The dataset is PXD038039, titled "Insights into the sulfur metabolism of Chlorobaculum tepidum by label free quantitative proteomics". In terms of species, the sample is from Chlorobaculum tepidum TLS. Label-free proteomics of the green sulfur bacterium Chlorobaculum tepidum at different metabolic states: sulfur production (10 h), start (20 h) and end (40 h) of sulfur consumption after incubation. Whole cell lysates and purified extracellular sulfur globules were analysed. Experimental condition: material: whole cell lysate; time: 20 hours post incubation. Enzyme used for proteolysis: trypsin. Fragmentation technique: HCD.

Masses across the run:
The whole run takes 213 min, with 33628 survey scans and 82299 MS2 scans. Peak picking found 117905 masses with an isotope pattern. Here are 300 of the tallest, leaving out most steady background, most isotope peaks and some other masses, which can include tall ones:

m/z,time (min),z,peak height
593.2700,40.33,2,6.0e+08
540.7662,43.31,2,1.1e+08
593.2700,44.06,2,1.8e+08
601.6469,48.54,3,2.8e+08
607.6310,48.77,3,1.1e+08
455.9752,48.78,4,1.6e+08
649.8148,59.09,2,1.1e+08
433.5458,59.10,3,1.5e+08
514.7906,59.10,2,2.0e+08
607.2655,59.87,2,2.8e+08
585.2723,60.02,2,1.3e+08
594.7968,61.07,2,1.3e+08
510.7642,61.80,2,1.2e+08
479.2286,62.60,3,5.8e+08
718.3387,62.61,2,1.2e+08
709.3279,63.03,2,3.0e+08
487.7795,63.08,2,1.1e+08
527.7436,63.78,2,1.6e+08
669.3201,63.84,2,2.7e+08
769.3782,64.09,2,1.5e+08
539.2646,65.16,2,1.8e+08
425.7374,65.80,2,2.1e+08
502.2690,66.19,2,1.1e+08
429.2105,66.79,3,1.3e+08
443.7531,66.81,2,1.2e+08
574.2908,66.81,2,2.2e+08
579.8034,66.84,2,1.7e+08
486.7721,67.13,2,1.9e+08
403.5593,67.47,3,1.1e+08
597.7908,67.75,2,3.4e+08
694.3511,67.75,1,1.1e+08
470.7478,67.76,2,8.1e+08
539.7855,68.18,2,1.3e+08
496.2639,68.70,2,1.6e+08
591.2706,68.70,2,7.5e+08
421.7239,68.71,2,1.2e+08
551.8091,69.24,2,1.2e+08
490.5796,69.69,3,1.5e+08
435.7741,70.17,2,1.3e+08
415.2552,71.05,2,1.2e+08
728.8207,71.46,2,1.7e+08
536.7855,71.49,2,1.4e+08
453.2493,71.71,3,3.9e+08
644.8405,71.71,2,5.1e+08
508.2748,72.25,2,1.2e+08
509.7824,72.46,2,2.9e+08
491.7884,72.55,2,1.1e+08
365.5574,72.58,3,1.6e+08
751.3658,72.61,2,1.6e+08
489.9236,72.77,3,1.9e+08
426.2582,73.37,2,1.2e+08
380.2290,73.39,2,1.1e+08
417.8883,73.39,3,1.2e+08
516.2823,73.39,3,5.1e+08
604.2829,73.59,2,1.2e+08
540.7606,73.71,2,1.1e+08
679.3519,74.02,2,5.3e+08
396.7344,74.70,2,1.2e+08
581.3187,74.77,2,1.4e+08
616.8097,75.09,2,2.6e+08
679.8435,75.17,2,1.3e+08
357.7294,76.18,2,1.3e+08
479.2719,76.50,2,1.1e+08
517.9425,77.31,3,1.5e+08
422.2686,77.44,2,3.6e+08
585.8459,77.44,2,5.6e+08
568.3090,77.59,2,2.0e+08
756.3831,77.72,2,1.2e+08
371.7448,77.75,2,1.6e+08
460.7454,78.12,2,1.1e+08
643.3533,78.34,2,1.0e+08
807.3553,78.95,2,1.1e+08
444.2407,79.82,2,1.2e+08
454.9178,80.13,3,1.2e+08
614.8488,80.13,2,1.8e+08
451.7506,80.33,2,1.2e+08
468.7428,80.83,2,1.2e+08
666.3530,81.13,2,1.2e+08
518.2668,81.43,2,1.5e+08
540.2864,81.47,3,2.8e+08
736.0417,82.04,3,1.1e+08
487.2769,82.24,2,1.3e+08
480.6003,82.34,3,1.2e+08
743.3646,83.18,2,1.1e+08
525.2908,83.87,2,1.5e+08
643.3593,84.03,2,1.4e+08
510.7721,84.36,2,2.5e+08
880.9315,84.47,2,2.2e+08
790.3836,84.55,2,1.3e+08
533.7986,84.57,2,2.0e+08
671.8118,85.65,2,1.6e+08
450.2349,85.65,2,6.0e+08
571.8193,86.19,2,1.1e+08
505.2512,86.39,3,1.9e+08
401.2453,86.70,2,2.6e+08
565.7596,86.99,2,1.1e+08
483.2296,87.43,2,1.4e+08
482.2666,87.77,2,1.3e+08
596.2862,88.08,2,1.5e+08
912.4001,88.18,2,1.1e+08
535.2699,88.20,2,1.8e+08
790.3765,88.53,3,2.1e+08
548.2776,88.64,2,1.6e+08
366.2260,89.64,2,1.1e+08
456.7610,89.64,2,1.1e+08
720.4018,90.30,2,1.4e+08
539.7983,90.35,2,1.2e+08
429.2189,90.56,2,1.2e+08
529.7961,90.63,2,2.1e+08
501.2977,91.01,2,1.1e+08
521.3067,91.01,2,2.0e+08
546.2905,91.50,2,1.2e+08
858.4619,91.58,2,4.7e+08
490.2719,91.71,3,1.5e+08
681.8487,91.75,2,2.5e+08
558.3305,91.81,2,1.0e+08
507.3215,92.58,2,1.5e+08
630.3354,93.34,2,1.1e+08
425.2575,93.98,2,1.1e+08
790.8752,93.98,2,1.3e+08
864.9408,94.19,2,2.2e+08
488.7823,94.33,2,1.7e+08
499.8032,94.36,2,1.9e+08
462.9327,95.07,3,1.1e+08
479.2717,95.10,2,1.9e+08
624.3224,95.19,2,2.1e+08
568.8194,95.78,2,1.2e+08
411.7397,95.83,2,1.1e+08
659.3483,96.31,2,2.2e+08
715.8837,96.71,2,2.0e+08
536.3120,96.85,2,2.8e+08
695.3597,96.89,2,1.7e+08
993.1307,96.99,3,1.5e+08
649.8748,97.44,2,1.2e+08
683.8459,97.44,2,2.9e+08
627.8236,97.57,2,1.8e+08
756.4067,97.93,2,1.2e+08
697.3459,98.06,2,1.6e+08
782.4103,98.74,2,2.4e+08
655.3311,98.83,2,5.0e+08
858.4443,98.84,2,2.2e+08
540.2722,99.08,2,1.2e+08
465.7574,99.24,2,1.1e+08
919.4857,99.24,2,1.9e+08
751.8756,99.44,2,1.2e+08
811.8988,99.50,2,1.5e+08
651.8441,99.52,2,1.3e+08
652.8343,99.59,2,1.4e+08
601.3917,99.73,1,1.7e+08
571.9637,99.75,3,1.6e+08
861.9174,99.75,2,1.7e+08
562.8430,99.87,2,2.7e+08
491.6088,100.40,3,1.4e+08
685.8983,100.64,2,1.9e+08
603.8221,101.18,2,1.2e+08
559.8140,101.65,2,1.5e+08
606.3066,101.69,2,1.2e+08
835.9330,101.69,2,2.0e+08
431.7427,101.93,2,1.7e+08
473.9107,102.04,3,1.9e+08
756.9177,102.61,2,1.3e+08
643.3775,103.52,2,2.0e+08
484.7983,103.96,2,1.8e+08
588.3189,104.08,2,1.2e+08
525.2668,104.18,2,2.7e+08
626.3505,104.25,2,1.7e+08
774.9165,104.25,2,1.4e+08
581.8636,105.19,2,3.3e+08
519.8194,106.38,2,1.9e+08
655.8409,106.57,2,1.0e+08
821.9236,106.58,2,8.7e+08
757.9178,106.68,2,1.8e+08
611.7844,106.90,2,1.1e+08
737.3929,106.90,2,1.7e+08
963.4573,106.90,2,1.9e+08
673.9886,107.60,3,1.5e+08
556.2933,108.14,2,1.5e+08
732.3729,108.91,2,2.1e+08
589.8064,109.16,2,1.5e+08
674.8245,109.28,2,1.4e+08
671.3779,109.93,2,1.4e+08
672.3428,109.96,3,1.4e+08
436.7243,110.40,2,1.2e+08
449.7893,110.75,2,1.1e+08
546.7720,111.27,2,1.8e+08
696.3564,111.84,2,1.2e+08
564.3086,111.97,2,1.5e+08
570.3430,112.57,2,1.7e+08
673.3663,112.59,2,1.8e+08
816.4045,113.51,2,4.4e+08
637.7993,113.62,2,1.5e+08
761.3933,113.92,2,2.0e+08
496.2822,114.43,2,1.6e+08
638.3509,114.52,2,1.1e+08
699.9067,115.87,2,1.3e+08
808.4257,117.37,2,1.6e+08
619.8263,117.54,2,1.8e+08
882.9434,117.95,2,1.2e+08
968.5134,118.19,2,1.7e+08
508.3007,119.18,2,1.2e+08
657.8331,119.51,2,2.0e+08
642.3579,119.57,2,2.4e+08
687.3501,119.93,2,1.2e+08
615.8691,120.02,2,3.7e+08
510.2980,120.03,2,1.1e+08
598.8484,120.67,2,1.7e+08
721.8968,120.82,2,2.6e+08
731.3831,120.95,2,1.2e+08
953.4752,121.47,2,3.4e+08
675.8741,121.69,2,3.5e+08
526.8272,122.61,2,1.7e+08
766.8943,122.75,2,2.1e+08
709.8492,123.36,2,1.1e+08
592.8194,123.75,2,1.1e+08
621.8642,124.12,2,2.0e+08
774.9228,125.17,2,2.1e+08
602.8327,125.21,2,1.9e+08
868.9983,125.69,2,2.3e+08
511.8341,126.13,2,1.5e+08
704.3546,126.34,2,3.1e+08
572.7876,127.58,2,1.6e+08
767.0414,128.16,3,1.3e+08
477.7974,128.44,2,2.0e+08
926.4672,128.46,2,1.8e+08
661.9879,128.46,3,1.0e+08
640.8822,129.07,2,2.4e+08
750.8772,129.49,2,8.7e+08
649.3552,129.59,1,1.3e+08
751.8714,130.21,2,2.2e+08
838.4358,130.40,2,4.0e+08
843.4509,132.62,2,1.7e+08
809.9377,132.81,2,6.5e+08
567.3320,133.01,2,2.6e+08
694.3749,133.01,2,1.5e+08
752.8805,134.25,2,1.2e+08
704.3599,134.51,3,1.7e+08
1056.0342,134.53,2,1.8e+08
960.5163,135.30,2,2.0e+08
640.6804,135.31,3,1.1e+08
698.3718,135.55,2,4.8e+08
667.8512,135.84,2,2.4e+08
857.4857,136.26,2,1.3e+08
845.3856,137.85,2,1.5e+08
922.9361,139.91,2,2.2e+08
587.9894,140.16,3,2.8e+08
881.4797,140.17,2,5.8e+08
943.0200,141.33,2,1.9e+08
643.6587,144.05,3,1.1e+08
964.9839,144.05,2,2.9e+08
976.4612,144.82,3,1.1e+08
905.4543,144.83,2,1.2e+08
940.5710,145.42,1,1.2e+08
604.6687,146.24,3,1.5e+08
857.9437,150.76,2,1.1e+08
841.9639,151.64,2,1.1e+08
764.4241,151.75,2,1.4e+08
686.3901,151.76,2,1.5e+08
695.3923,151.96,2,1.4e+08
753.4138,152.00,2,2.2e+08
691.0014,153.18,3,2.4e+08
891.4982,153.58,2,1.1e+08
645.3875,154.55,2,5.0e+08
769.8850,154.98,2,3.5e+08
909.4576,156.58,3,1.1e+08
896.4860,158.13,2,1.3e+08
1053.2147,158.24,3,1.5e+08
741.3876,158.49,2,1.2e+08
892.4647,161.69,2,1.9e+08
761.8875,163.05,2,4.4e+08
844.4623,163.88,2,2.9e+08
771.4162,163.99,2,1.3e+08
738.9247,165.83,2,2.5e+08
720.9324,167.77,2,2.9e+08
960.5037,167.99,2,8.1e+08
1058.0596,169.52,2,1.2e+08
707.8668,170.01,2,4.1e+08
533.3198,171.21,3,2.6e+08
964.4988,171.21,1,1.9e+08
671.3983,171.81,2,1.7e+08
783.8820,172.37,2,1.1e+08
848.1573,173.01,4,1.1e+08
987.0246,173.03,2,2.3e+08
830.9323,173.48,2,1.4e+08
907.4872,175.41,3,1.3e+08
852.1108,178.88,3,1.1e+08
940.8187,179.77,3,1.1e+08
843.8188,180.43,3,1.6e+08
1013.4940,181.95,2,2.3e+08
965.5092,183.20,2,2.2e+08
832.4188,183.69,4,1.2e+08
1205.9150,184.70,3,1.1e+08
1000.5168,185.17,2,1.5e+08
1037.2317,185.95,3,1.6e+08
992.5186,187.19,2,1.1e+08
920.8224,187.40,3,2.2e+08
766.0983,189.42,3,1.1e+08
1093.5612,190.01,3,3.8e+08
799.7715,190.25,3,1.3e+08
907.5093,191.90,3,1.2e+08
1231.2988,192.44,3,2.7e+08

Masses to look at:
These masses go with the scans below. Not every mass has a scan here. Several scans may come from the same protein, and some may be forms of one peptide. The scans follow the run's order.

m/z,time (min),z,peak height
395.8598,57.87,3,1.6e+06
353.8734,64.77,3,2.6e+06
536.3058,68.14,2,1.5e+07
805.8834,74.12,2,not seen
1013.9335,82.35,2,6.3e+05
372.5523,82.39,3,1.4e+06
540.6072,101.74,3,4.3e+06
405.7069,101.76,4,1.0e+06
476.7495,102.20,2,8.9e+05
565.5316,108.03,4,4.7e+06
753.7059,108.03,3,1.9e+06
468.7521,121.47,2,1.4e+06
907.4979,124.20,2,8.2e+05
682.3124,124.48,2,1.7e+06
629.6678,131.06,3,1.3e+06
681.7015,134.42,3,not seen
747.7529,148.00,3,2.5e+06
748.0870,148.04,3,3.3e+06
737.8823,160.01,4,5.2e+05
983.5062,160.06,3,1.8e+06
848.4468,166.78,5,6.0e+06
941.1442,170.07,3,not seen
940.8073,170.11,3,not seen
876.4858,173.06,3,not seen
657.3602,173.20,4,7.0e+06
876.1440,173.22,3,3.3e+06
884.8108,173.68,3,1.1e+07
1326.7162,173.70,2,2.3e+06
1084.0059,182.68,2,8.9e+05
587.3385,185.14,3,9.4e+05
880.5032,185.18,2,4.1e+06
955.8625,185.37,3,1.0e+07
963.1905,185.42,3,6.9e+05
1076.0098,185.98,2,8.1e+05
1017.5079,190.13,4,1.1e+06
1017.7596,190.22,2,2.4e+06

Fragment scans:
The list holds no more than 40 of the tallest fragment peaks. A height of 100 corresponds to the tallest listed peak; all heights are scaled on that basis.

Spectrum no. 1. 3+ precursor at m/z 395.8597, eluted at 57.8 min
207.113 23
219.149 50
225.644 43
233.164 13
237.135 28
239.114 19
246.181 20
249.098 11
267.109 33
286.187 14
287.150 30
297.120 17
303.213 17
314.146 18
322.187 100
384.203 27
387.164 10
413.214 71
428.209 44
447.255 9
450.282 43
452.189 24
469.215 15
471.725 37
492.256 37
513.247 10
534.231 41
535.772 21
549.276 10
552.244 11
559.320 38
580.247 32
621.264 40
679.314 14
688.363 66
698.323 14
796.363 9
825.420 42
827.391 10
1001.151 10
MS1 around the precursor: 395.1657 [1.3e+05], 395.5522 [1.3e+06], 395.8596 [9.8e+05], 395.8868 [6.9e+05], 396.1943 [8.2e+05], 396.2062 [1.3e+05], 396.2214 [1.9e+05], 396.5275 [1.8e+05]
Call: DSFRDDFRK (99%)
Fragment assignments:
225.644 → y3²⁺
286.187 → y2-NH3
303.213 → y2
450.282 → y3
492.256 → y7²⁺
535.772 → y8²⁺
621.264 → b5

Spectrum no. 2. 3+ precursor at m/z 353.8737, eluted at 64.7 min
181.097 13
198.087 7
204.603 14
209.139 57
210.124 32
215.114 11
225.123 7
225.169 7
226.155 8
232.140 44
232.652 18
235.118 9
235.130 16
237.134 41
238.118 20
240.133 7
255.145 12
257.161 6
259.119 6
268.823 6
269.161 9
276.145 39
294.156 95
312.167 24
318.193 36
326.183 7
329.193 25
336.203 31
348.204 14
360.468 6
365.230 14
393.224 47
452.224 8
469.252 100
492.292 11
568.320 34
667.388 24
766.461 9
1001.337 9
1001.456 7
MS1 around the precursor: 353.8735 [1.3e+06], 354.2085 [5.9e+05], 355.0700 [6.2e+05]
Call: GVHVVVGT(-18.01)PGR (90%)
Fragment assignments:
181.097 → int(T(-18.01)P)
209.139 → int(VH-CO)
215.114 → y2-NH3
232.140 → y2
235.130 → y5²⁺
237.134 → int(VH)
238.118 → int(GT(-18.01)P)
240.133 → int(VGT(-18.01))
276.145 → b3-H2O
294.156 → b3
312.167 → y3-NH3
329.193 → y3
336.203 → int(VHV)
365.230 → a4
393.224 → b4
452.224 → y5-NH3
469.252 → y5
492.292 → b5
568.320 → y6
667.388 → y7
766.461 → y8

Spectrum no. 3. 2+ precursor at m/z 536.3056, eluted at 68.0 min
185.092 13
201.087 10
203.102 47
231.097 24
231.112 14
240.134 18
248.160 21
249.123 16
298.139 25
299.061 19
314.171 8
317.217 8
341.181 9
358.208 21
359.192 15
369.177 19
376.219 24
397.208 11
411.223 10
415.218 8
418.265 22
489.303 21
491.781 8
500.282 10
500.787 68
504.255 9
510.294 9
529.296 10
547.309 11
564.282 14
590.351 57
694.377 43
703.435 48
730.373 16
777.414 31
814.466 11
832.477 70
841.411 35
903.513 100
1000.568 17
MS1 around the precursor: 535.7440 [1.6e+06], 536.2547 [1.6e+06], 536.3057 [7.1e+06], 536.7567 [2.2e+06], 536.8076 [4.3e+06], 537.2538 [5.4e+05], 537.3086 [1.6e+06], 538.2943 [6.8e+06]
Call: APAEITIQTK (99%)
Fragment assignments:
201.087 → int(AE)
240.134 → b3
248.160 → y2
298.139 → int(PAE)
314.171 → int(AEI)
341.181 → a4
358.208 → y3-H2O
359.192 → y3-NH3
369.177 → b4
376.219 → y3
411.223 → int(PAEI)
415.218 → int(AEIT)
489.303 → y4
491.781 → y9-H2O²⁺
500.787 → y9²⁺
590.351 → y5
703.435 → y6
814.466 → y7-H2O
832.477 → y7
903.513 → y8
1000.568 → y9
Probably mixed in: TEM(+15.99)FETGIK, charge 2, m/z 536.25; its peaks: b2 231.097, y3 317.217, y4 418.265, y5 547.309, y6 694.377, y7 841.411

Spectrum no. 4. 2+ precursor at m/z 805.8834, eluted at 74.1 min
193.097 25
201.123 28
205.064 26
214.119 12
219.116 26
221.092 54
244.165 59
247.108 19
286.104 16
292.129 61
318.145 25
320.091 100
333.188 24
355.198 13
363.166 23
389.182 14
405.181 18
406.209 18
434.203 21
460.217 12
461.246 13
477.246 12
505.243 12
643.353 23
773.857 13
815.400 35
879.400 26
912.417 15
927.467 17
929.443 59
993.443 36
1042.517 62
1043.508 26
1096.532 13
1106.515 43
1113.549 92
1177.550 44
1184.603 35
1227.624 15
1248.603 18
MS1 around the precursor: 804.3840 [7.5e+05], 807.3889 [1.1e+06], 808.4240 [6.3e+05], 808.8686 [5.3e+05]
Call: GYAAAALNGDM(+15.99)VQSAR (99%)
Fragment assignments:
193.097 → a2
214.119 → int(AAA)
221.092 → b2
292.129 → b3
320.091 → int(GDM(+15.99))
333.188 → y3
363.166 → b4
406.209 → a5
434.203 → b5
461.246 → y4
477.246 → a6
505.243 → b6
643.353 → y6-CH4SO
815.400 → y8-CH4SO
879.400 → y8
929.443 → y9-CH4SO
993.443 → y9
1184.603 → y12-CH4SO
1248.603 → y12

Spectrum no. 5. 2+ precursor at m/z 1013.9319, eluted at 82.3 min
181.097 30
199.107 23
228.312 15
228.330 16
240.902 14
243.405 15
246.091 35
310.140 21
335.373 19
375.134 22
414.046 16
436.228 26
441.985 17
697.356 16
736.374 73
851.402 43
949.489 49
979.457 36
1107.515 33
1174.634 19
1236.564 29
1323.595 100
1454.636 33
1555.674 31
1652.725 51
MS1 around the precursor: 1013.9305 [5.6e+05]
Call: MNEPTMSEQQDNSVNFR (99%)
Fragment assignments:
181.097 → int(PT-H2O)
199.107 → int(PT)
246.091 → b2
375.134 → b3
436.228 → y3
736.374 → y6
851.402 → y7
979.457 → y8
1107.515 → y9
1236.564 → y10
1323.595 → y11
1454.636 → y12
1555.674 → y13
1652.725 → y14

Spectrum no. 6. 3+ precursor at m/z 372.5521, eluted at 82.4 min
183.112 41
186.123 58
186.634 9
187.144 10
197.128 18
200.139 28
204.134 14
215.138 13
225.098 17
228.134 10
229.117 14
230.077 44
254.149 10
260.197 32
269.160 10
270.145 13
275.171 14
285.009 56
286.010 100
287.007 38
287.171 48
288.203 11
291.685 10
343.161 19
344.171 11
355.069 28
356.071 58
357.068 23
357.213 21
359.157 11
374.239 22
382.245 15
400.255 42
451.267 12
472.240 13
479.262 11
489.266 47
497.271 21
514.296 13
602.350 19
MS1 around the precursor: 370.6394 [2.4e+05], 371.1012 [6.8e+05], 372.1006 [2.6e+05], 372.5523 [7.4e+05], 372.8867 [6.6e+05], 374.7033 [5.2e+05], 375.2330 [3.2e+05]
Call: KGTLNLDNLK (99%)
Fragment assignments:
186.123 → b2
260.197 → y2
269.160 → b3-H2O
270.145 → b3-NH3
287.171 → b3
343.161 → int(NLD)
357.213 → y3-NH3
374.239 → y3
382.245 → b4-H2O
400.255 → b4
472.240 → y4-NH3
489.266 → y4
497.271 → b5-NH3
514.296 → b5
602.350 → y5

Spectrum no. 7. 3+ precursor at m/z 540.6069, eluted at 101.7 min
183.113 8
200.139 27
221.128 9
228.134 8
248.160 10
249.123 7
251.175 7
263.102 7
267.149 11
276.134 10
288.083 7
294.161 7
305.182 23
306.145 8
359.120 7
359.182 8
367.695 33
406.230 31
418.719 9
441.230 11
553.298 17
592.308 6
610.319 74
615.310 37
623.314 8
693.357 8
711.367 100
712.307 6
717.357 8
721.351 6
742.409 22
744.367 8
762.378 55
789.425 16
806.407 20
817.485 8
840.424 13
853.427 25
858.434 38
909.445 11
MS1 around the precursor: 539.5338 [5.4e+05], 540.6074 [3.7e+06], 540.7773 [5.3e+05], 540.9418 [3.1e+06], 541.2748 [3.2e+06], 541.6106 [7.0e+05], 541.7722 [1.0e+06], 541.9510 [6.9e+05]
Call: KKDDGAFFTGFTGTK (99%)
Fragment assignments:
221.128 → int(FT-CO)
248.160 → y2
249.123 → int(FT)
276.134 → int(GAF)
288.083 → int(DDG)
305.182 → y3
306.145 → int(FTG)
359.120 → int(DDGA)
406.230 → y4
553.298 → y5
592.308 → y6-H2O
610.319 → y6
615.310 → b6
693.357 → y7-H2O
711.367 → y7
744.367 → b7-H2O
762.378 → b7
840.424 → y8-H2O
858.434 → y8
909.445 → b8

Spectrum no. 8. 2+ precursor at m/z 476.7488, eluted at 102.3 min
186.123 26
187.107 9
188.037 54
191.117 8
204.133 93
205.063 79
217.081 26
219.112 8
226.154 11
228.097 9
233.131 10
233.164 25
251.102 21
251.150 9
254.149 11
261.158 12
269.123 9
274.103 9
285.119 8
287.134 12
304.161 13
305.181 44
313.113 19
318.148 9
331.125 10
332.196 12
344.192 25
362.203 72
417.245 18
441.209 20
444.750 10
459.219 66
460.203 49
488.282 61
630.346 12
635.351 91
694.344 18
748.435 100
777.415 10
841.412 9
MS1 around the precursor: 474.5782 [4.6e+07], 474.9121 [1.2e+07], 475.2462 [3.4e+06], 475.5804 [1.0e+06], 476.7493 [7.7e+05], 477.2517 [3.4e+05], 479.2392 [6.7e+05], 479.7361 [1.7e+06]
Call: GM(+15.99)LFAIER (99%)
Fragment assignments:
205.063 → b2
254.149 → b3-CH4SO
287.134 → y2-NH3
304.161 → y2
318.148 → b3
332.196 → int(LFA)
417.245 → y3
444.750 → precursor-CH4SO²⁺
488.282 → y4
635.351 → y5
748.435 → y6

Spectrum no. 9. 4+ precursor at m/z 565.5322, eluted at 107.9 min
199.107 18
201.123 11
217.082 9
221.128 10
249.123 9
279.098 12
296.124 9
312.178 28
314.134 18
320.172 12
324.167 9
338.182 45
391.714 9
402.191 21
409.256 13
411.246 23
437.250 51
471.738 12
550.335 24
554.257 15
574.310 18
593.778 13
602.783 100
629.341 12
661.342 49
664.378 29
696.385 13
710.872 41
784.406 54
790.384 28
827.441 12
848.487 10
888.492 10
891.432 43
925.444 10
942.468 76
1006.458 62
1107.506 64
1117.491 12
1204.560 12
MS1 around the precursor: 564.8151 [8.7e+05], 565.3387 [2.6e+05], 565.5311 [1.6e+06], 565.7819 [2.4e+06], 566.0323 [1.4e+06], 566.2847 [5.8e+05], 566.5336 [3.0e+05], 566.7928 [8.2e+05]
Call: ISHVINYDIPTDTESYVHR (99%)
Fragment assignments:
199.107 → int(PT)
201.123 → b2
217.082 → int(TD)
279.098 → int(YD)
296.124 → int(PTD-H2O)
312.178 → y2
314.134 → int(PTD)
320.172 → b3-H2O
324.167 → int(SHV)
338.182 → b3
402.191 → y10³⁺
409.256 → a4
411.246 → y3
437.250 → b4
471.738 → b8²⁺
550.335 → b5
554.257 → y9²⁺
574.310 → y4
593.778 → y10-H2O²⁺
602.783 → y10²⁺
661.342 → y5
664.378 → b6
790.384 → y6
827.441 → b7
891.432 → y7
925.444 → b8-NH3
942.468 → b8
1006.458 → y8
1107.506 → y9
1204.560 → y10

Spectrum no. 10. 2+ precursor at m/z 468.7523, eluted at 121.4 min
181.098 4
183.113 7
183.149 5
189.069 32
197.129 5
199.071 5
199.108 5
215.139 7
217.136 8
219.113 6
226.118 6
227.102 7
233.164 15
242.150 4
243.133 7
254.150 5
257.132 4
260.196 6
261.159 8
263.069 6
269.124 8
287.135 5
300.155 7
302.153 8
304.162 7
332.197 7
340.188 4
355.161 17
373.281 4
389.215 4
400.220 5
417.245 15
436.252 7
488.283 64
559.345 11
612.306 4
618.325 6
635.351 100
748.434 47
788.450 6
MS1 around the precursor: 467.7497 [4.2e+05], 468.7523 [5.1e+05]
Relative to scan 8, the neutral mass is about 15.99 Da lighter. The peaks in common include scan 8's y2, y3, y4, y5 and y6. Shifted by that mass: that scan's b2 to 189.069, b3 to 302.153.
Call: GMLFAIER (99%)
Fragment assignments:
189.069 → b2
215.139 → int(IE-CO)
219.113 → int(FA)
233.164 → int(LF-CO)
243.133 → int(IE)
261.159 → int(LF)
287.135 → y2-NH3
302.153 → b3
304.162 → y2
332.197 → int(LFA)
400.220 → y3-NH3
417.245 → y3
488.283 → y4
618.325 → y5-NH3
635.351 → y5
748.434 → y6

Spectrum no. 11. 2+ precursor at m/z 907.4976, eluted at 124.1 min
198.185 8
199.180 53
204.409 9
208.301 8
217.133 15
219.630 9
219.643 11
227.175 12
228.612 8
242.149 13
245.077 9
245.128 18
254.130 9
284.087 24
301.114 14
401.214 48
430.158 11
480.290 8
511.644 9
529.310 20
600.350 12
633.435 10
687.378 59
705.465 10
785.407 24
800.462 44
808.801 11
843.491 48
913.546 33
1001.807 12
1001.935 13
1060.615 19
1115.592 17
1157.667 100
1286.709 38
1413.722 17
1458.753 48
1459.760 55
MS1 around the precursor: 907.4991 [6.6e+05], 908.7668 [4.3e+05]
Call: LLQGDEPFLLSAKPER isolated at M+1 (99%)
Fragment assignments:
199.180 → a2
217.133 → int(PF-CO)
227.175 → b2
242.149 → int(LQ)
245.077 → int(DE)
245.128 → int(PF)
301.114 → int(QGD)
401.214 → y3
430.158 → int(QGDE)
529.310 → y4
600.350 → y5
687.378 → y6
800.462 → y7
913.546 → y8
1060.615 → y9
1157.667 → y10
1286.709 → y11
1458.753 → y13
1459.760 → y13 isotope

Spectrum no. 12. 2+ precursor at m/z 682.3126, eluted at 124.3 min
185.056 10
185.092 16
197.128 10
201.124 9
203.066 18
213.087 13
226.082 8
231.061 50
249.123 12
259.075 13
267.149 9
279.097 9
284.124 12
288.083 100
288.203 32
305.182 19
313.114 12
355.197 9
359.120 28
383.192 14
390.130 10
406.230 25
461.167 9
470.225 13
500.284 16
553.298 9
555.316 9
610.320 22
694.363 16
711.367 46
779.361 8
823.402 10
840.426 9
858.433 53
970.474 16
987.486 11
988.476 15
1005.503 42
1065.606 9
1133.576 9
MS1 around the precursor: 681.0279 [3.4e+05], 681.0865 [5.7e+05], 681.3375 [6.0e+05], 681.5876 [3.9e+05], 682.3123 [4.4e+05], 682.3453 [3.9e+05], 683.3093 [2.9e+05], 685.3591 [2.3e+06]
Compared with scan 7, the neutral mass is about 256.19 Da lighter. Shared peaks include that scan's y3, y4, y5, y6, y7 and y8. Shifted by that mass: that scan's b6 to 359.120 (b4 here).
Call: DDGAFFTGFTGTK (99%)
Fragment assignments:
203.066 → a2
231.061 → b2
249.123 → int(FT)
288.083 → b3
305.182 → y3
359.120 → b4
406.230 → y4
553.298 → y5
610.320 → y6
711.367 → y7
840.426 → y8-H2O
858.433 → y8
987.486 → y9-H2O
988.476 → y9-NH3
1005.503 → y9

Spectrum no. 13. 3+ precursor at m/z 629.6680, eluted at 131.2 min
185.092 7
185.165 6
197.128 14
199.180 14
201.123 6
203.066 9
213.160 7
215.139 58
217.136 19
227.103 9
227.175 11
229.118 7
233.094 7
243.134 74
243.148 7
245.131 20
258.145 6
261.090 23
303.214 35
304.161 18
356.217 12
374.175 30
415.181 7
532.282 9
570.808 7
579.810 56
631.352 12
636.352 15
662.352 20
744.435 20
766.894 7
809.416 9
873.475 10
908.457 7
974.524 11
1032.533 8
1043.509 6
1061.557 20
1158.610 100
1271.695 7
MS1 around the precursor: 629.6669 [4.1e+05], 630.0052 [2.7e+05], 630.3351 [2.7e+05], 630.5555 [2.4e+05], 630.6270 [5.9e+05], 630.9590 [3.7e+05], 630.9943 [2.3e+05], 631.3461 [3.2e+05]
Call: IELMELPSTEIVNDKR (99%)
Fragment assignments:
185.092 → int(PS)
185.165 → int(IV-CO)
213.160 → int(IV)
215.139 → a2
217.136 → int(LM-CO)
233.094 → int(ME-CO)
243.134 → b2
245.131 → int(LM)
261.090 → int(ME)
303.214 → y2
356.217 → b3
374.175 → int(ELM)
415.181 → int(PSTE)
532.282 → y4
570.808 → y10-H2O²⁺
579.810 → y10²⁺
631.352 → y5
636.352 → y11²⁺
744.435 → y6
873.475 → y7
974.524 → y8
1061.557 → y9
1158.610 → y10
1271.695 → y11

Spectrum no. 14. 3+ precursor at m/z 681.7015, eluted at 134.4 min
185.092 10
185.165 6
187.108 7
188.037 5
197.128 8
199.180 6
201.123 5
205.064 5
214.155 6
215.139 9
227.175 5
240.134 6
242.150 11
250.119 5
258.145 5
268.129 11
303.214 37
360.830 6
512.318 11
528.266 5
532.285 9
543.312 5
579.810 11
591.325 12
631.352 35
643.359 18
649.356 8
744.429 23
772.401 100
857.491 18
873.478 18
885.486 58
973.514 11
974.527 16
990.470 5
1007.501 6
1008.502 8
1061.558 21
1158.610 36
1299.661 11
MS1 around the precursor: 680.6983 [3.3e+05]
Compared with scan 13, this peptide measures about 156.10 Da heavier. Shared peaks include scan 13's y4, y5, y6, y7, y8, y9, y10 and y10²⁺. Shifted by that mass: scan 13's b3 to 512.318 (b4 here).
Call: RIELMELPSTEIVNDKR (99%)
Fragment assignments:
185.092 → int(PS)
303.214 → y2
512.318 → b4
528.266 → int(PSTEI)
532.285 → y4
579.810 → y10²⁺
631.352 → y5
643.359 → b5
744.429 → y6
772.401 → b6
857.491 → a7
873.478 → y7
885.486 → b7
974.527 → y8
1061.558 → y9
1158.610 → y10
1299.661 → b11

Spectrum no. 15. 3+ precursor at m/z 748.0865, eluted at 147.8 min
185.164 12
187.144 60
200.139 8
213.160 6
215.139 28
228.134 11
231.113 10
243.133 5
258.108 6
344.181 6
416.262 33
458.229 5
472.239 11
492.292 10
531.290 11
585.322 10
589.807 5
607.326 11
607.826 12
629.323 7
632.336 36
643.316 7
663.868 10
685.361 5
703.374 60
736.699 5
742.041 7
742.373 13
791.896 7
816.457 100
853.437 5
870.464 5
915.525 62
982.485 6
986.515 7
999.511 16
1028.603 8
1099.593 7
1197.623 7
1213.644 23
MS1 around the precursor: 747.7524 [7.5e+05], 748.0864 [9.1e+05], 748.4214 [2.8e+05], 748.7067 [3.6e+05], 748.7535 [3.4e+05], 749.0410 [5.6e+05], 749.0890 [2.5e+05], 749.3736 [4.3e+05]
Call: TIEQLKDGTLNIVIATDVAAR isolated at M+1 (99%)
Fragment assignments:
185.164 → int(IV-CO)
187.144 → a2
200.139 → int(LN-CO)
213.160 → int(IV)
215.139 → b2
228.134 → int(LN)
243.133 → int(IE)
258.108 → int(EQ)
344.181 → b3
416.262 → y4
472.239 → b4
531.290 → y5
585.322 → b5
607.326 → b11²⁺
607.826 → b11²⁺ isotope
632.336 → y6
663.868 → b12²⁺
685.361 → y7-H2O
703.374 → y7
816.457 → y8
915.525 → y9
986.515 → b9
1028.603 → y10
1099.593 → b10
1213.644 → b11

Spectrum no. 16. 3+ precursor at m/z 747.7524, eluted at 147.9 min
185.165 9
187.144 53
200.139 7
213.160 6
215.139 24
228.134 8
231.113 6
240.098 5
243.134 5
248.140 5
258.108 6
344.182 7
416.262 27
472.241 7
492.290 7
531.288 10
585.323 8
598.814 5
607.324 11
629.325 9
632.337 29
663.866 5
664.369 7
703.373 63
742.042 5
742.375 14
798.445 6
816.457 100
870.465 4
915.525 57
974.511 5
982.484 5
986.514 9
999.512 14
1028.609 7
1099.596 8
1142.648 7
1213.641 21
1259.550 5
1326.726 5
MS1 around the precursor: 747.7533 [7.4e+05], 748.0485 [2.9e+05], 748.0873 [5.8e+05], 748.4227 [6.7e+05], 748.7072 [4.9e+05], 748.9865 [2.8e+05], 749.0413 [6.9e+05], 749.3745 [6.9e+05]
Call: TIEQLKDGTLNIVIATDVAAR (99%)
Fragment assignments:
185.165 → int(IV-CO)
187.144 → a2
200.139 → int(LN-CO)
213.160 → int(IV)
215.139 → b2
228.134 → int(LN)
240.098 → int(EQ-H2O)
243.134 → int(IE)
258.108 → int(EQ)
344.182 → b3
416.262 → y4
472.241 → b4
531.288 → y5
585.323 → b5
598.814 → b11-NH3²⁺
607.324 → b11²⁺
632.337 → y6
663.866 → b12²⁺
664.369 → b12²⁺ isotope
703.373 → y7
798.445 → y8-H2O
816.457 → y8
915.525 → y9
986.514 → b9
1028.609 → y10
1099.596 → b10
1142.648 → y11
1213.641 → b11
1326.726 → b12

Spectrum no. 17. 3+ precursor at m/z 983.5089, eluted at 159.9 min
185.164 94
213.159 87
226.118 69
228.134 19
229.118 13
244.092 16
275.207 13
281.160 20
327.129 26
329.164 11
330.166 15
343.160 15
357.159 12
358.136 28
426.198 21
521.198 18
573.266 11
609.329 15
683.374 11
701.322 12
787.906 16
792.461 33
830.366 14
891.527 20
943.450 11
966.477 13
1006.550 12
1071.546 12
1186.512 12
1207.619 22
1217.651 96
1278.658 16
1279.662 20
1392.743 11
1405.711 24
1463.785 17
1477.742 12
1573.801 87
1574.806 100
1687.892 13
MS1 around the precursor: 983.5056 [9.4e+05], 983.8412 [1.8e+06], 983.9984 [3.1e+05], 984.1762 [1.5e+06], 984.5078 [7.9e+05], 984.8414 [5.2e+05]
Call: IVINDQYSTVELPAGMPNDVFQELKK (90%)
Fragment assignments:
185.164 → a2
213.159 → b2
226.118 → int(PAG)
228.134 → int(IN)
229.118 → int(VE)
244.092 → int(DQ)
275.207 → y2
327.129 → int(PND)
330.166 → int(TVE)
343.160 → int(IND)
357.159 → int(PAGM)
358.136 → int(NDQ)
426.198 → int(PNDV)
521.198 → int(NDQY)
573.266 → int(PNDVF)
609.329 → y10²⁺
683.374 → b6
701.322 → int(PNDVFQ)
792.461 → y6
891.527 → y7
1006.550 → y8
1217.651 → y10
1405.711 → y12
1573.801 → y14
1574.806 → y14 isotope

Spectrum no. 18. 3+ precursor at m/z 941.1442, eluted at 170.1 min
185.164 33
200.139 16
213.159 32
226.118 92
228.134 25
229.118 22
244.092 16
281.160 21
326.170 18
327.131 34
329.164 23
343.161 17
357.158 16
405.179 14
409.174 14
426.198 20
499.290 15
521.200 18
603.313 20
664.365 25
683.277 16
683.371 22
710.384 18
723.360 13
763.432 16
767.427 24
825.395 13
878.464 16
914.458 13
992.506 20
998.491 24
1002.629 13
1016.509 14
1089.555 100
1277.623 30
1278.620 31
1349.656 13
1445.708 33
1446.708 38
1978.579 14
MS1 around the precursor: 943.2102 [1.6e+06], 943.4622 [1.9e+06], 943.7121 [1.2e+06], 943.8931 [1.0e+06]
Call: IVINDQYSTVELPAGMPNDVFQELK isolated at M+1 (90%)
Fragment assignments:
185.164 → a2
213.159 → b2
226.118 → int(PAG)
327.131 → int(PND)
343.161 → int(IND)
357.158 → int(PAGM)
405.179 → int(FQE)
426.198 → int(PNDV)
499.290 → y4-H2O
521.200 → int(NDQY)
664.365 → y5
683.371 → b6
723.360 → y13²⁺
763.432 → y6
878.464 → y7
992.506 → y8
1016.509 → b9-H2O
1089.555 → y9
1277.623 → y11
1278.620 → y11 isotope
1445.708 → y13
1446.708 → y13 isotope

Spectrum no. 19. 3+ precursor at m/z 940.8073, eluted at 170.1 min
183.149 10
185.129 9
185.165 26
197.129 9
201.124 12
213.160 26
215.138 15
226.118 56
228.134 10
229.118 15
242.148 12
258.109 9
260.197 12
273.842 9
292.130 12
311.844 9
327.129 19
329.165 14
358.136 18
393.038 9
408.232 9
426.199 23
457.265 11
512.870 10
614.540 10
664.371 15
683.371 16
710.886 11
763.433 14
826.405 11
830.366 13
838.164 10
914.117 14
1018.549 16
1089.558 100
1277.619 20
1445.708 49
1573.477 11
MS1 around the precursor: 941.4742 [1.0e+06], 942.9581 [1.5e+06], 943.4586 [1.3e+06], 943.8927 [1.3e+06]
Against scan 17, this peptide measures about 128.10 Da lighter. Recurring here: that scan's b2 and b6. Shifted by that mass: that scan's y6 to 664.371 (y5 here), y7 to 763.433 (y6 here), y10 to 1089.558 (y9 here), y12 to 1277.619 (y11 here), y14 to 1445.708 (y13 here).
Call: IVINDQYSTVELPAGMPNDVFQELK (90%)
Fragment assignments:
185.165 → a2
201.124 → int(TV)
213.160 → b2
226.118 → int(PAG)
228.134 → int(IN)
229.118 → int(VE)
258.109 → int(QE)
260.197 → y2
292.130 → int(QY)
327.129 → int(PND)
358.136 → int(NDQ)
426.199 → int(PNDV)
664.371 → y5
683.371 → b6
763.433 → y6
1089.558 → y9
1277.619 → y11
1445.708 → y13

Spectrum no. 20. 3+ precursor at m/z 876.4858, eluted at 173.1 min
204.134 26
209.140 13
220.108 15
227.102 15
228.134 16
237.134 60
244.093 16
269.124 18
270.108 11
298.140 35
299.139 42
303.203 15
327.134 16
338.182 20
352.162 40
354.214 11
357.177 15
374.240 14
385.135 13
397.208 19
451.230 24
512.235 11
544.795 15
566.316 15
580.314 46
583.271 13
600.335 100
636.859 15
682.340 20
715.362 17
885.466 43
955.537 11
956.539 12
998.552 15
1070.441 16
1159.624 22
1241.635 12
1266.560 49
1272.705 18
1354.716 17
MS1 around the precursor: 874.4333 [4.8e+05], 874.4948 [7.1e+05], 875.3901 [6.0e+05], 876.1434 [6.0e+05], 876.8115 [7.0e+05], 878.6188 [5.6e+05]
Call: VHDVKPGNIAGAIINEIGLDPEAVGK isolated at M+1 (90%)
Fragment assignments:
204.134 → y2
209.140 → a2
227.102 → int(PE)
228.134 → int(NI)
237.134 → b2
244.093 → int(NE)
269.124 → int(PGN)
298.140 → int(PEA)
303.203 → y3
352.162 → b3
357.177 → int(INE)
374.240 → y4
397.208 → int(PEAV)
451.230 → b4
544.795 → b11²⁺
580.314 → b12²⁺
600.335 → y6
636.859 → b13²⁺
715.362 → y7
885.466 → y9
956.539 → b19²⁺
998.552 → y10
1159.624 → b12
1241.635 → y12
1272.705 → b13
1354.716 → y13

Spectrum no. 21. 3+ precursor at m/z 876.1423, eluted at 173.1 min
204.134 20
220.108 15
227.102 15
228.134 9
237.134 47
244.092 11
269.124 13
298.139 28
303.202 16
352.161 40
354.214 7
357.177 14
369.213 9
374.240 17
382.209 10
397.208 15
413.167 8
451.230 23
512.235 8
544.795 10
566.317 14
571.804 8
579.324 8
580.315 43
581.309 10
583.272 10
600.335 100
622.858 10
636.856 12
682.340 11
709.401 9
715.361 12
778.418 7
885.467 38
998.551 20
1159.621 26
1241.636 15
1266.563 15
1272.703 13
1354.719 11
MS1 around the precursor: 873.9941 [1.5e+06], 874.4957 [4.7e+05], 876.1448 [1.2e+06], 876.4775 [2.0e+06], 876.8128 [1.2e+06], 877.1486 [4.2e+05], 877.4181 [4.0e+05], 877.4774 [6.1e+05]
Call: VHDVKPGNIAGAIINEIGLDPEAVGK (99%)
Fragment assignments:
204.134 → y2
227.102 → int(PE)
228.134 → int(NI)
237.134 → b2
244.092 → int(NE)
269.124 → int(PGN)
298.139 → int(PEA)
303.202 → y3
352.161 → b3
357.177 → int(INE)
374.240 → y4
382.209 → int(PGNI)
397.208 → int(PEAV)
413.167 → int(DPEA)
451.230 → b4
544.795 → b11²⁺
571.804 → b12-NH3²⁺
579.324 → b5
580.315 → b12²⁺
600.335 → y6
636.856 → b13²⁺
715.361 → y7
885.467 → y9
998.551 → y10
1159.621 → b12
1241.636 → y12
1272.703 → b13
1354.719 → y13

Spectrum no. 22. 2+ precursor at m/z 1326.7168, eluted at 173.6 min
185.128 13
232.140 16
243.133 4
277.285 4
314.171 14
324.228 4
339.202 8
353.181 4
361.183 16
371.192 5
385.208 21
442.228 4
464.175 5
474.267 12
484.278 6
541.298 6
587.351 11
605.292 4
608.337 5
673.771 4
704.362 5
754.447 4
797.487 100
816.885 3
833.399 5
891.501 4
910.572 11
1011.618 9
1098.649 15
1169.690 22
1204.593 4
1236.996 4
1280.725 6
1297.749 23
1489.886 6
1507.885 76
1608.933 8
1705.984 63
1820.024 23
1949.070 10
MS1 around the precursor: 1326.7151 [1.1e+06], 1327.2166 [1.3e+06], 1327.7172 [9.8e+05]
Call: ALEAVGYENPTPIQASTIPLLLEGR (99%)
Fragment assignments:
185.128 → b2
232.140 → y2
243.133 → int(LE)
314.171 → b3
324.228 → int(IPL)
339.202 → int(PIQ)
361.183 → y3
385.208 → b4
464.175 → int(GYEN)
474.267 → y4
484.278 → b5
541.298 → b6
587.351 → y5
608.337 → int(PTPIQA)
704.362 → b7
754.447 → y14²⁺
797.487 → y7
833.399 → b8
910.572 → y8
1011.618 → y9
1098.649 → y10
1169.690 → y11
1280.725 → y12-NH3
1297.749 → y12
1489.886 → y14-H2O
1507.885 → y14
1608.933 → y15
1705.984 → y16
1820.024 → y17
1949.070 → y18

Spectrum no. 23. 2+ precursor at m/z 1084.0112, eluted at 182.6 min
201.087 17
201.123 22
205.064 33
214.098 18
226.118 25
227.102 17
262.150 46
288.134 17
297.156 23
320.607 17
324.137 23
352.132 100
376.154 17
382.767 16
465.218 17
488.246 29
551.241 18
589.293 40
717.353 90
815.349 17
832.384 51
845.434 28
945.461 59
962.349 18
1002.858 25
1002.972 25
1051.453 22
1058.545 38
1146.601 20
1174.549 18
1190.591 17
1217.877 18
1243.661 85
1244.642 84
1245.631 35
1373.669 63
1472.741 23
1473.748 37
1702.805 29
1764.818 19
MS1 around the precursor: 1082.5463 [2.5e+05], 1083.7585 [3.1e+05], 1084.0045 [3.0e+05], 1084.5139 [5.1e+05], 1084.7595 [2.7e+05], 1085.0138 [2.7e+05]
Call: M(+15.99)GFIDDVEWILDQTPESR (90%)
Fragment assignments:
205.064 → b2
227.102 → int(PE)
262.150 → y2
288.134 → b3-CH4SO
324.137 → a3
352.132 → b3
465.218 → b4
488.246 → y4
589.293 → y5
717.353 → y6
815.349 → y7-NH3
832.384 → y7
945.461 → y8
1058.545 → y9
1373.669 → y11
1472.741 → y12
1473.748 → y12 isotope
1702.805 → y14

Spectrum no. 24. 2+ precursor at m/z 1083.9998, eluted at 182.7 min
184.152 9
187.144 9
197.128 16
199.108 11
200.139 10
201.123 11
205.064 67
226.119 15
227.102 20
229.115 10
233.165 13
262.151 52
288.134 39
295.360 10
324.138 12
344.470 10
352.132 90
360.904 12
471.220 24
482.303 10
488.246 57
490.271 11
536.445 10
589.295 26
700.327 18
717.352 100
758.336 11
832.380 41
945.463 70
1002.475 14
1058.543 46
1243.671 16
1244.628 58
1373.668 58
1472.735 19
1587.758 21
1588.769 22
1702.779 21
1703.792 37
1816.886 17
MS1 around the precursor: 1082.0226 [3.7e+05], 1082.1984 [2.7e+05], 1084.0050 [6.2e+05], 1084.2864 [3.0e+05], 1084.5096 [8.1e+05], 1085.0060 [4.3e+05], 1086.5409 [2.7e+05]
The same precursor as scan 23 and at about the same time. Shared peaks include that scan's y5, y6, y7, y8, y9, y11, y12 and y14.
Call: M(+15.99)GFIDDVEWILDQTPESR (99%)
Fragment assignments:
199.108 → int(TP)
205.064 → b2
227.102 → int(PE)
262.151 → y2
288.134 → b3-CH4SO
324.138 → a3
352.132 → b3
471.220 → y4-NH3
488.246 → y4
589.295 → y5
700.327 → y6-NH3
717.352 → y6
832.380 → y7
945.463 → y8
1058.543 → y9
1244.628 → y10
1373.668 → y11
1472.735 → y12
1587.758 → y13
1588.769 → y13 isotope
1702.779 → y14
1703.792 → y14 isotope

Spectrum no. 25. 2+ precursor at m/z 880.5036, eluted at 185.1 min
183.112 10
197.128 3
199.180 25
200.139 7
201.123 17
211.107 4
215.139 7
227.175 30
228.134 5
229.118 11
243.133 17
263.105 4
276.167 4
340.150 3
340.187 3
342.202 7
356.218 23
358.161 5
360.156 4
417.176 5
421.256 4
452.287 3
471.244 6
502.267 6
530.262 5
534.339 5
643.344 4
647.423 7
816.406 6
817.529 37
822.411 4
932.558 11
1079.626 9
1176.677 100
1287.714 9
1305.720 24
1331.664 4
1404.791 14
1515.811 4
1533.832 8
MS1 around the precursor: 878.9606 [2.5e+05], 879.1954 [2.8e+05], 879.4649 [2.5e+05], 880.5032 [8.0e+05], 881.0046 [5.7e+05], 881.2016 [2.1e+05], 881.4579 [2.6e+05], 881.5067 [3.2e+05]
Call: ILEVEPFDGIIIFVR (99%)
Fragment assignments:
199.180 → a2
201.123 → int(EV-CO)
211.107 → int(EV-H2O)
215.139 → int(LE-CO)
227.175 → b2
229.118 → int(EV)
243.133 → int(LE)
263.105 → int(FD)
340.150 → int(EVE-H2O)
342.202 → int(LEV)
356.218 → b3
358.161 → int(EVE)
360.156 → int(PFD)
417.176 → int(PFDG)
421.256 → y3
471.244 → int(LEVE)
530.262 → int(PFDGI)
534.339 → y4
643.344 → int(PFDGII)
647.423 → y5
817.529 → y7
932.558 → y8
1079.626 → y9
1176.677 → y10
1287.714 → y11-H2O
1305.720 → y11
1404.791 → y12
1515.811 → y13-H2O
1533.832 → y13

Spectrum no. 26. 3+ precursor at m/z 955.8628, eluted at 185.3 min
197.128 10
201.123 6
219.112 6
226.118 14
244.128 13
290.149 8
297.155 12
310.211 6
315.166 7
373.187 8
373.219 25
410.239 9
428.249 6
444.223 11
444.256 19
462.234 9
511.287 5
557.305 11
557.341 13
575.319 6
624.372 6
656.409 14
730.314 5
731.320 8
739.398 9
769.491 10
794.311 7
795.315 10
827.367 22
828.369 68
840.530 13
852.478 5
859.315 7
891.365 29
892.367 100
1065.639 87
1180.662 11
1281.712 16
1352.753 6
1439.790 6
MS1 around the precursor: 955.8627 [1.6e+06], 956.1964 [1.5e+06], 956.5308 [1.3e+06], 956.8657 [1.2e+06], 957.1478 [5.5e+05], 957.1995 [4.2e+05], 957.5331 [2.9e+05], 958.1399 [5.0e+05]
Call: TAAFALPVLSNIDLSATDPQALVLAPTR (99%)
Fragment assignments:
197.128 → int(PV)
201.123 → int(LS)
219.112 → int(AF)
226.118 → b3-H2O
244.128 → b3
290.149 → int(AAF)
297.155 → int(PQA)
310.211 → int(LPV)
315.166 → int(LSN)
373.187 → b4-H2O
373.219 → y3
410.239 → int(PQAL)
428.249 → int(LSNI)
444.223 → b5-H2O
444.256 → y4
462.234 → b5
511.287 → int(PVLSN)
557.305 → b6-H2O
557.341 → y5
575.319 → b6
624.372 → int(PVLSNI)
656.409 → y6
769.491 → y7
840.530 → y8
1065.639 → y10
1180.662 → y11
1281.712 → y12
1352.753 → y13
1439.790 → y14

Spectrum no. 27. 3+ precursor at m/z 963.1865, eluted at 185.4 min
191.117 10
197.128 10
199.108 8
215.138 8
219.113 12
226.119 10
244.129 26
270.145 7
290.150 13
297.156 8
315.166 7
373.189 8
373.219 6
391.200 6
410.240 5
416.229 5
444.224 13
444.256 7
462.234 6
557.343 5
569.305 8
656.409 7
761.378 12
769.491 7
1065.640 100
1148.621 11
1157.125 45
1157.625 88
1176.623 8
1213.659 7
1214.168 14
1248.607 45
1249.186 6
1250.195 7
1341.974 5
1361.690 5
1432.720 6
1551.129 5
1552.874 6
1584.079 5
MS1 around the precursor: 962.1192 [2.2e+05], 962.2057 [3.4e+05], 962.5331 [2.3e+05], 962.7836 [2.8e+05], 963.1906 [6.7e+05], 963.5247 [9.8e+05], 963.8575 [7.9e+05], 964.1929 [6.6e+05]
Call: TAAFALPVLSNIDLSATDPQALVLAPTR with a sodium ion in place of a proton (+21.982 Da); the site is not settled (40%)
Fragment assignments:
191.117 → int(AF-CO)
197.128 → int(PV)
199.108 → int(PT)
219.113 → int(AF)
226.119 → b3-H2O
244.129 → b3
270.145 → int(APT)
290.150 → int(AAF)
297.156 → int(PQA)
315.166 → int(LSN)
373.189 → b4-H2O
373.219 → y3
391.200 → b4
410.240 → int(PQAL)
444.224 → b5-H2O
444.256 → y4
462.234 → b5
557.343 → y5
656.409 → y6
769.491 → y7
1065.640 → y10
1148.621 → y22-NH3²⁺
1157.125 → y22²⁺
1157.625 → y22²⁺ isotope
1213.659 → y23²⁺
1214.168 → y23²⁺ isotope
1249.186 → y24²⁺
1552.874 → y15

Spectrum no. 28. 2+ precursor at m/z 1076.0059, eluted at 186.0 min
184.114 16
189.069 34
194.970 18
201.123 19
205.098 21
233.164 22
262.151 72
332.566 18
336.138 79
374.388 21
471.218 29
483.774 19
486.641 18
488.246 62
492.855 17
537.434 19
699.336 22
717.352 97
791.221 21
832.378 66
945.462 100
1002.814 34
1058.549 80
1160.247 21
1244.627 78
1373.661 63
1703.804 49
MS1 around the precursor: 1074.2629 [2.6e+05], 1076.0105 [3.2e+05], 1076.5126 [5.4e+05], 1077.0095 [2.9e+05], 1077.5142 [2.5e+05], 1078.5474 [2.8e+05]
Against scan 24, this peptide measures about 15.99 Da lighter. Recurring here: scan 24's y2, y4, y6, y7, y8, y9, y10 and y11. Moved by the same mass: scan 24's b2 to 189.069, b3 to 336.138.
Call: MGFIDDVEWILDQTPESR (99%)
Fragment assignments:
189.069 → b2
205.098 → int(GF)
262.151 → y2
336.138 → b3
471.218 → y4-NH3
488.246 → y4
699.336 → y6-H2O
717.352 → y6
832.378 → y7
945.462 → y8
1058.549 → y9
1244.627 → y10
1373.661 → y11

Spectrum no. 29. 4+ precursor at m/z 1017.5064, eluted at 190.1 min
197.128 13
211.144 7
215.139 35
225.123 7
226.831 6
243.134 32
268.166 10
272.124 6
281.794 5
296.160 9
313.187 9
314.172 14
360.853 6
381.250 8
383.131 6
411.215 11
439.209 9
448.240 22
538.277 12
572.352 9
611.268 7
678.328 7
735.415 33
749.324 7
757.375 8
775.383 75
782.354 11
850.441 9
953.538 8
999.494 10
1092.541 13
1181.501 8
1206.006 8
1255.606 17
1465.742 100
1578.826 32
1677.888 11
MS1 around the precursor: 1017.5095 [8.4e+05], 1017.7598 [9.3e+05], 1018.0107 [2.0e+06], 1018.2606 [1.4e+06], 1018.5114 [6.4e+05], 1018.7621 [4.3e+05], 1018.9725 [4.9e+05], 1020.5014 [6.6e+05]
Call: ELAIQVAEAFHTYAEFMPGFHVLPIYGGQDYGVQIR (90%)
Fragment assignments:
211.144 → int(LP)
215.139 → a2
225.123 → b2-H2O
243.134 → b2
272.124 → int(AEA)
296.160 → b3-H2O
313.187 → int(AIQ)
314.172 → b3
439.209 → int(PGFH)
538.277 → int(PGFHV)
572.352 → y5
735.415 → y6
850.441 → y7
1092.541 → y10
1255.606 → y11
1465.742 → y13
1578.826 → y14
1677.888 → y15

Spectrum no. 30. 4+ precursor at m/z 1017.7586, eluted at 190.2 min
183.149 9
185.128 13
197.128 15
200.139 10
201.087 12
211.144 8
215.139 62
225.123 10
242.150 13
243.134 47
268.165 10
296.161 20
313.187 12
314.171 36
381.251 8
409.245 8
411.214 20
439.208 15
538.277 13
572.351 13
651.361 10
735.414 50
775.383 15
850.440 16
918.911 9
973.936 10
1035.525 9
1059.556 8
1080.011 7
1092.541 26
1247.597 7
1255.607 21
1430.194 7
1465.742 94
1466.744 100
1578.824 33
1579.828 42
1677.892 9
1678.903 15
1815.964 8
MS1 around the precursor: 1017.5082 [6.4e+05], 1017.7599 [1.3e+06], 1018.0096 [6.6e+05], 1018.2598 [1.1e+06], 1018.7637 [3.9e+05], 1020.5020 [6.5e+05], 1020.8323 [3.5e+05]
Call: ELAIQVAEAFHTYAEFMPGFHVLPIYGGQDYGVQIR isolated at M+1 (80%) / ELAIQ(+0.98)VAEAFHTYAEFMPGFHVLPIYGGQDYGVQIR (10%)
The extra dalton could be deamidation or an isotope peak.
Fragment assignments, taking the likeliest candidate:
183.149 → int(LP-CO)
185.128 → int(LA)
201.087 → int(AE)
211.144 → int(LP)
215.139 → a2
225.123 → b2-H2O
242.150 → int(IQ)
243.134 → b2
296.161 → b3-H2O
313.187 → int(AIQ)
314.171 → b3
409.245 → b4-H2O
439.208 → int(PGFH)
538.277 → int(PGFHV)
572.351 → y5
651.361 → int(PGFHVL)
735.414 → y6
850.440 → y7
1035.525 → y9
1092.541 → y10
1255.607 → y11
1465.742 → y13
1466.744 → y13 isotope
1578.824 → y14
1579.828 → y14 isotope
1677.892 → y15
1678.903 → y15 isotope

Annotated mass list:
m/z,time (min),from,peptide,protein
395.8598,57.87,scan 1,DSFRDDFRK,deaD-1
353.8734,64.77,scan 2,GVHVVVGT(-18.01)PGR,deaD-1
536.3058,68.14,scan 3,APAEITIQTK,deaD-1
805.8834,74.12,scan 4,GYAAAALNGDM(+15.99)VQSAR,deaD-1
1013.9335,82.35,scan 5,MNEPTMSEQQDNSVNFR,deaD-1
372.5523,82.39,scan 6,KGTLNLDNLK,deaD-1
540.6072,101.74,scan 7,KKDDGAFFTGFTGTK,deaD-1
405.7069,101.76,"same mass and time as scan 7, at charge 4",KKDDGAFFTGFTGTK,deaD-1
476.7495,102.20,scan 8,GM(+15.99)LFAIER,deaD-1
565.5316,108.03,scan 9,ISHVINYDIPTDTESYVHR,deaD-1
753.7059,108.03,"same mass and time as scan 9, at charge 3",ISHVINYDIPTDTESYVHR,deaD-1
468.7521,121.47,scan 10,GMLFAIER,deaD-1
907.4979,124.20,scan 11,LLQGDEPFLLSAKPER isolated at M+1,deaD-1
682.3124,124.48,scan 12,DDGAFFTGFTGTK,deaD-1
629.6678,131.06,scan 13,IELMELPSTEIVNDKR,deaD-1
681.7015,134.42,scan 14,RIELMELPSTEIVNDKR,deaD-1
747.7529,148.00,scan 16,TIEQLKDGTLNIVIATDVAAR,deaD-1
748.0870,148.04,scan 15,TIEQLKDGTLNIVIATDVAAR isolated at M+1,deaD-1
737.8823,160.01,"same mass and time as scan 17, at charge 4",IVINDQYSTVELPAGMPNDVFQELKK,deaD-1
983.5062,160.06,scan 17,IVINDQYSTVELPAGMPNDVFQELKK,deaD-1
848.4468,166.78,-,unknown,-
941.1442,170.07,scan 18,IVINDQYSTVELPAGMPNDVFQELK isolated at M+1,deaD-1
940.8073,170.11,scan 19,IVINDQYSTVELPAGMPNDVFQELK,deaD-1
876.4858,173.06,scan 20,VHDVKPGNIAGAIINEIGLDPEAVGK isolated at M+1,deaD-1
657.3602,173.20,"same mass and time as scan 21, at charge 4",VHDVKPGNIAGAIINEIGLDPEAVGK,deaD-1
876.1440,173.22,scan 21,VHDVKPGNIAGAIINEIGLDPEAVGK,deaD-1
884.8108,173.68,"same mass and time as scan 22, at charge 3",ALEAVGYENPTPIQASTIPLLLEGR,deaD-1
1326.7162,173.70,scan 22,ALEAVGYENPTPIQASTIPLLLEGR,deaD-1
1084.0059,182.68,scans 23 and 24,M(+15.99)GFIDDVEWILDQTPESR,deaD-1
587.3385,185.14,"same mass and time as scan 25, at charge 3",ILEVEPFDGIIIFVR,deaD-1
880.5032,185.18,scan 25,ILEVEPFDGIIIFVR,deaD-1
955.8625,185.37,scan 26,TAAFALPVLSNIDLSATDPQALVLAPTR,deaD-1
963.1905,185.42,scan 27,"TAAFALPVLSNIDLSATDPQALVLAPTR, carrying a sodium ion in place of a proton (+21.982 Da) at an undetermined site (only a guess)","deaD-1, if the peptide is right"
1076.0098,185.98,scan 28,MGFIDDVEWILDQTPESR,deaD-1
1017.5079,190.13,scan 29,ELAIQVAEAFHTYAEFMPGFHVLPIYGGQDYGVQIR,deaD-1
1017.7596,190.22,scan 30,ELAIQVAEAFHTYAEFMPGFHVLPIYGGQDYGVQIR isolated at M+1 (uncertain),deaD-1

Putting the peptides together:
- Scans 1, 2, 3, 4, 5, 6, 7, 8, 9, 10, 11, 12, 13, 14, 15, 16, 17, 18, 19, 20, 21, 22, 23, 24, 25, 26, 28, 29 and 30: 22 peptides of ATP-dependent RNA helicase DeaD (deaD-1, Q8KET5). These scans cover residues 14-30, 41-65, 78-141, 146-156, 163-172, 185-202, 225-234, 260-274, 290-305, 308-328, 335-353, 376-383, 388-404, 449-464, 484-492, 520-571 and 637-651 of its 657 residues. Scan 27 may belong here too.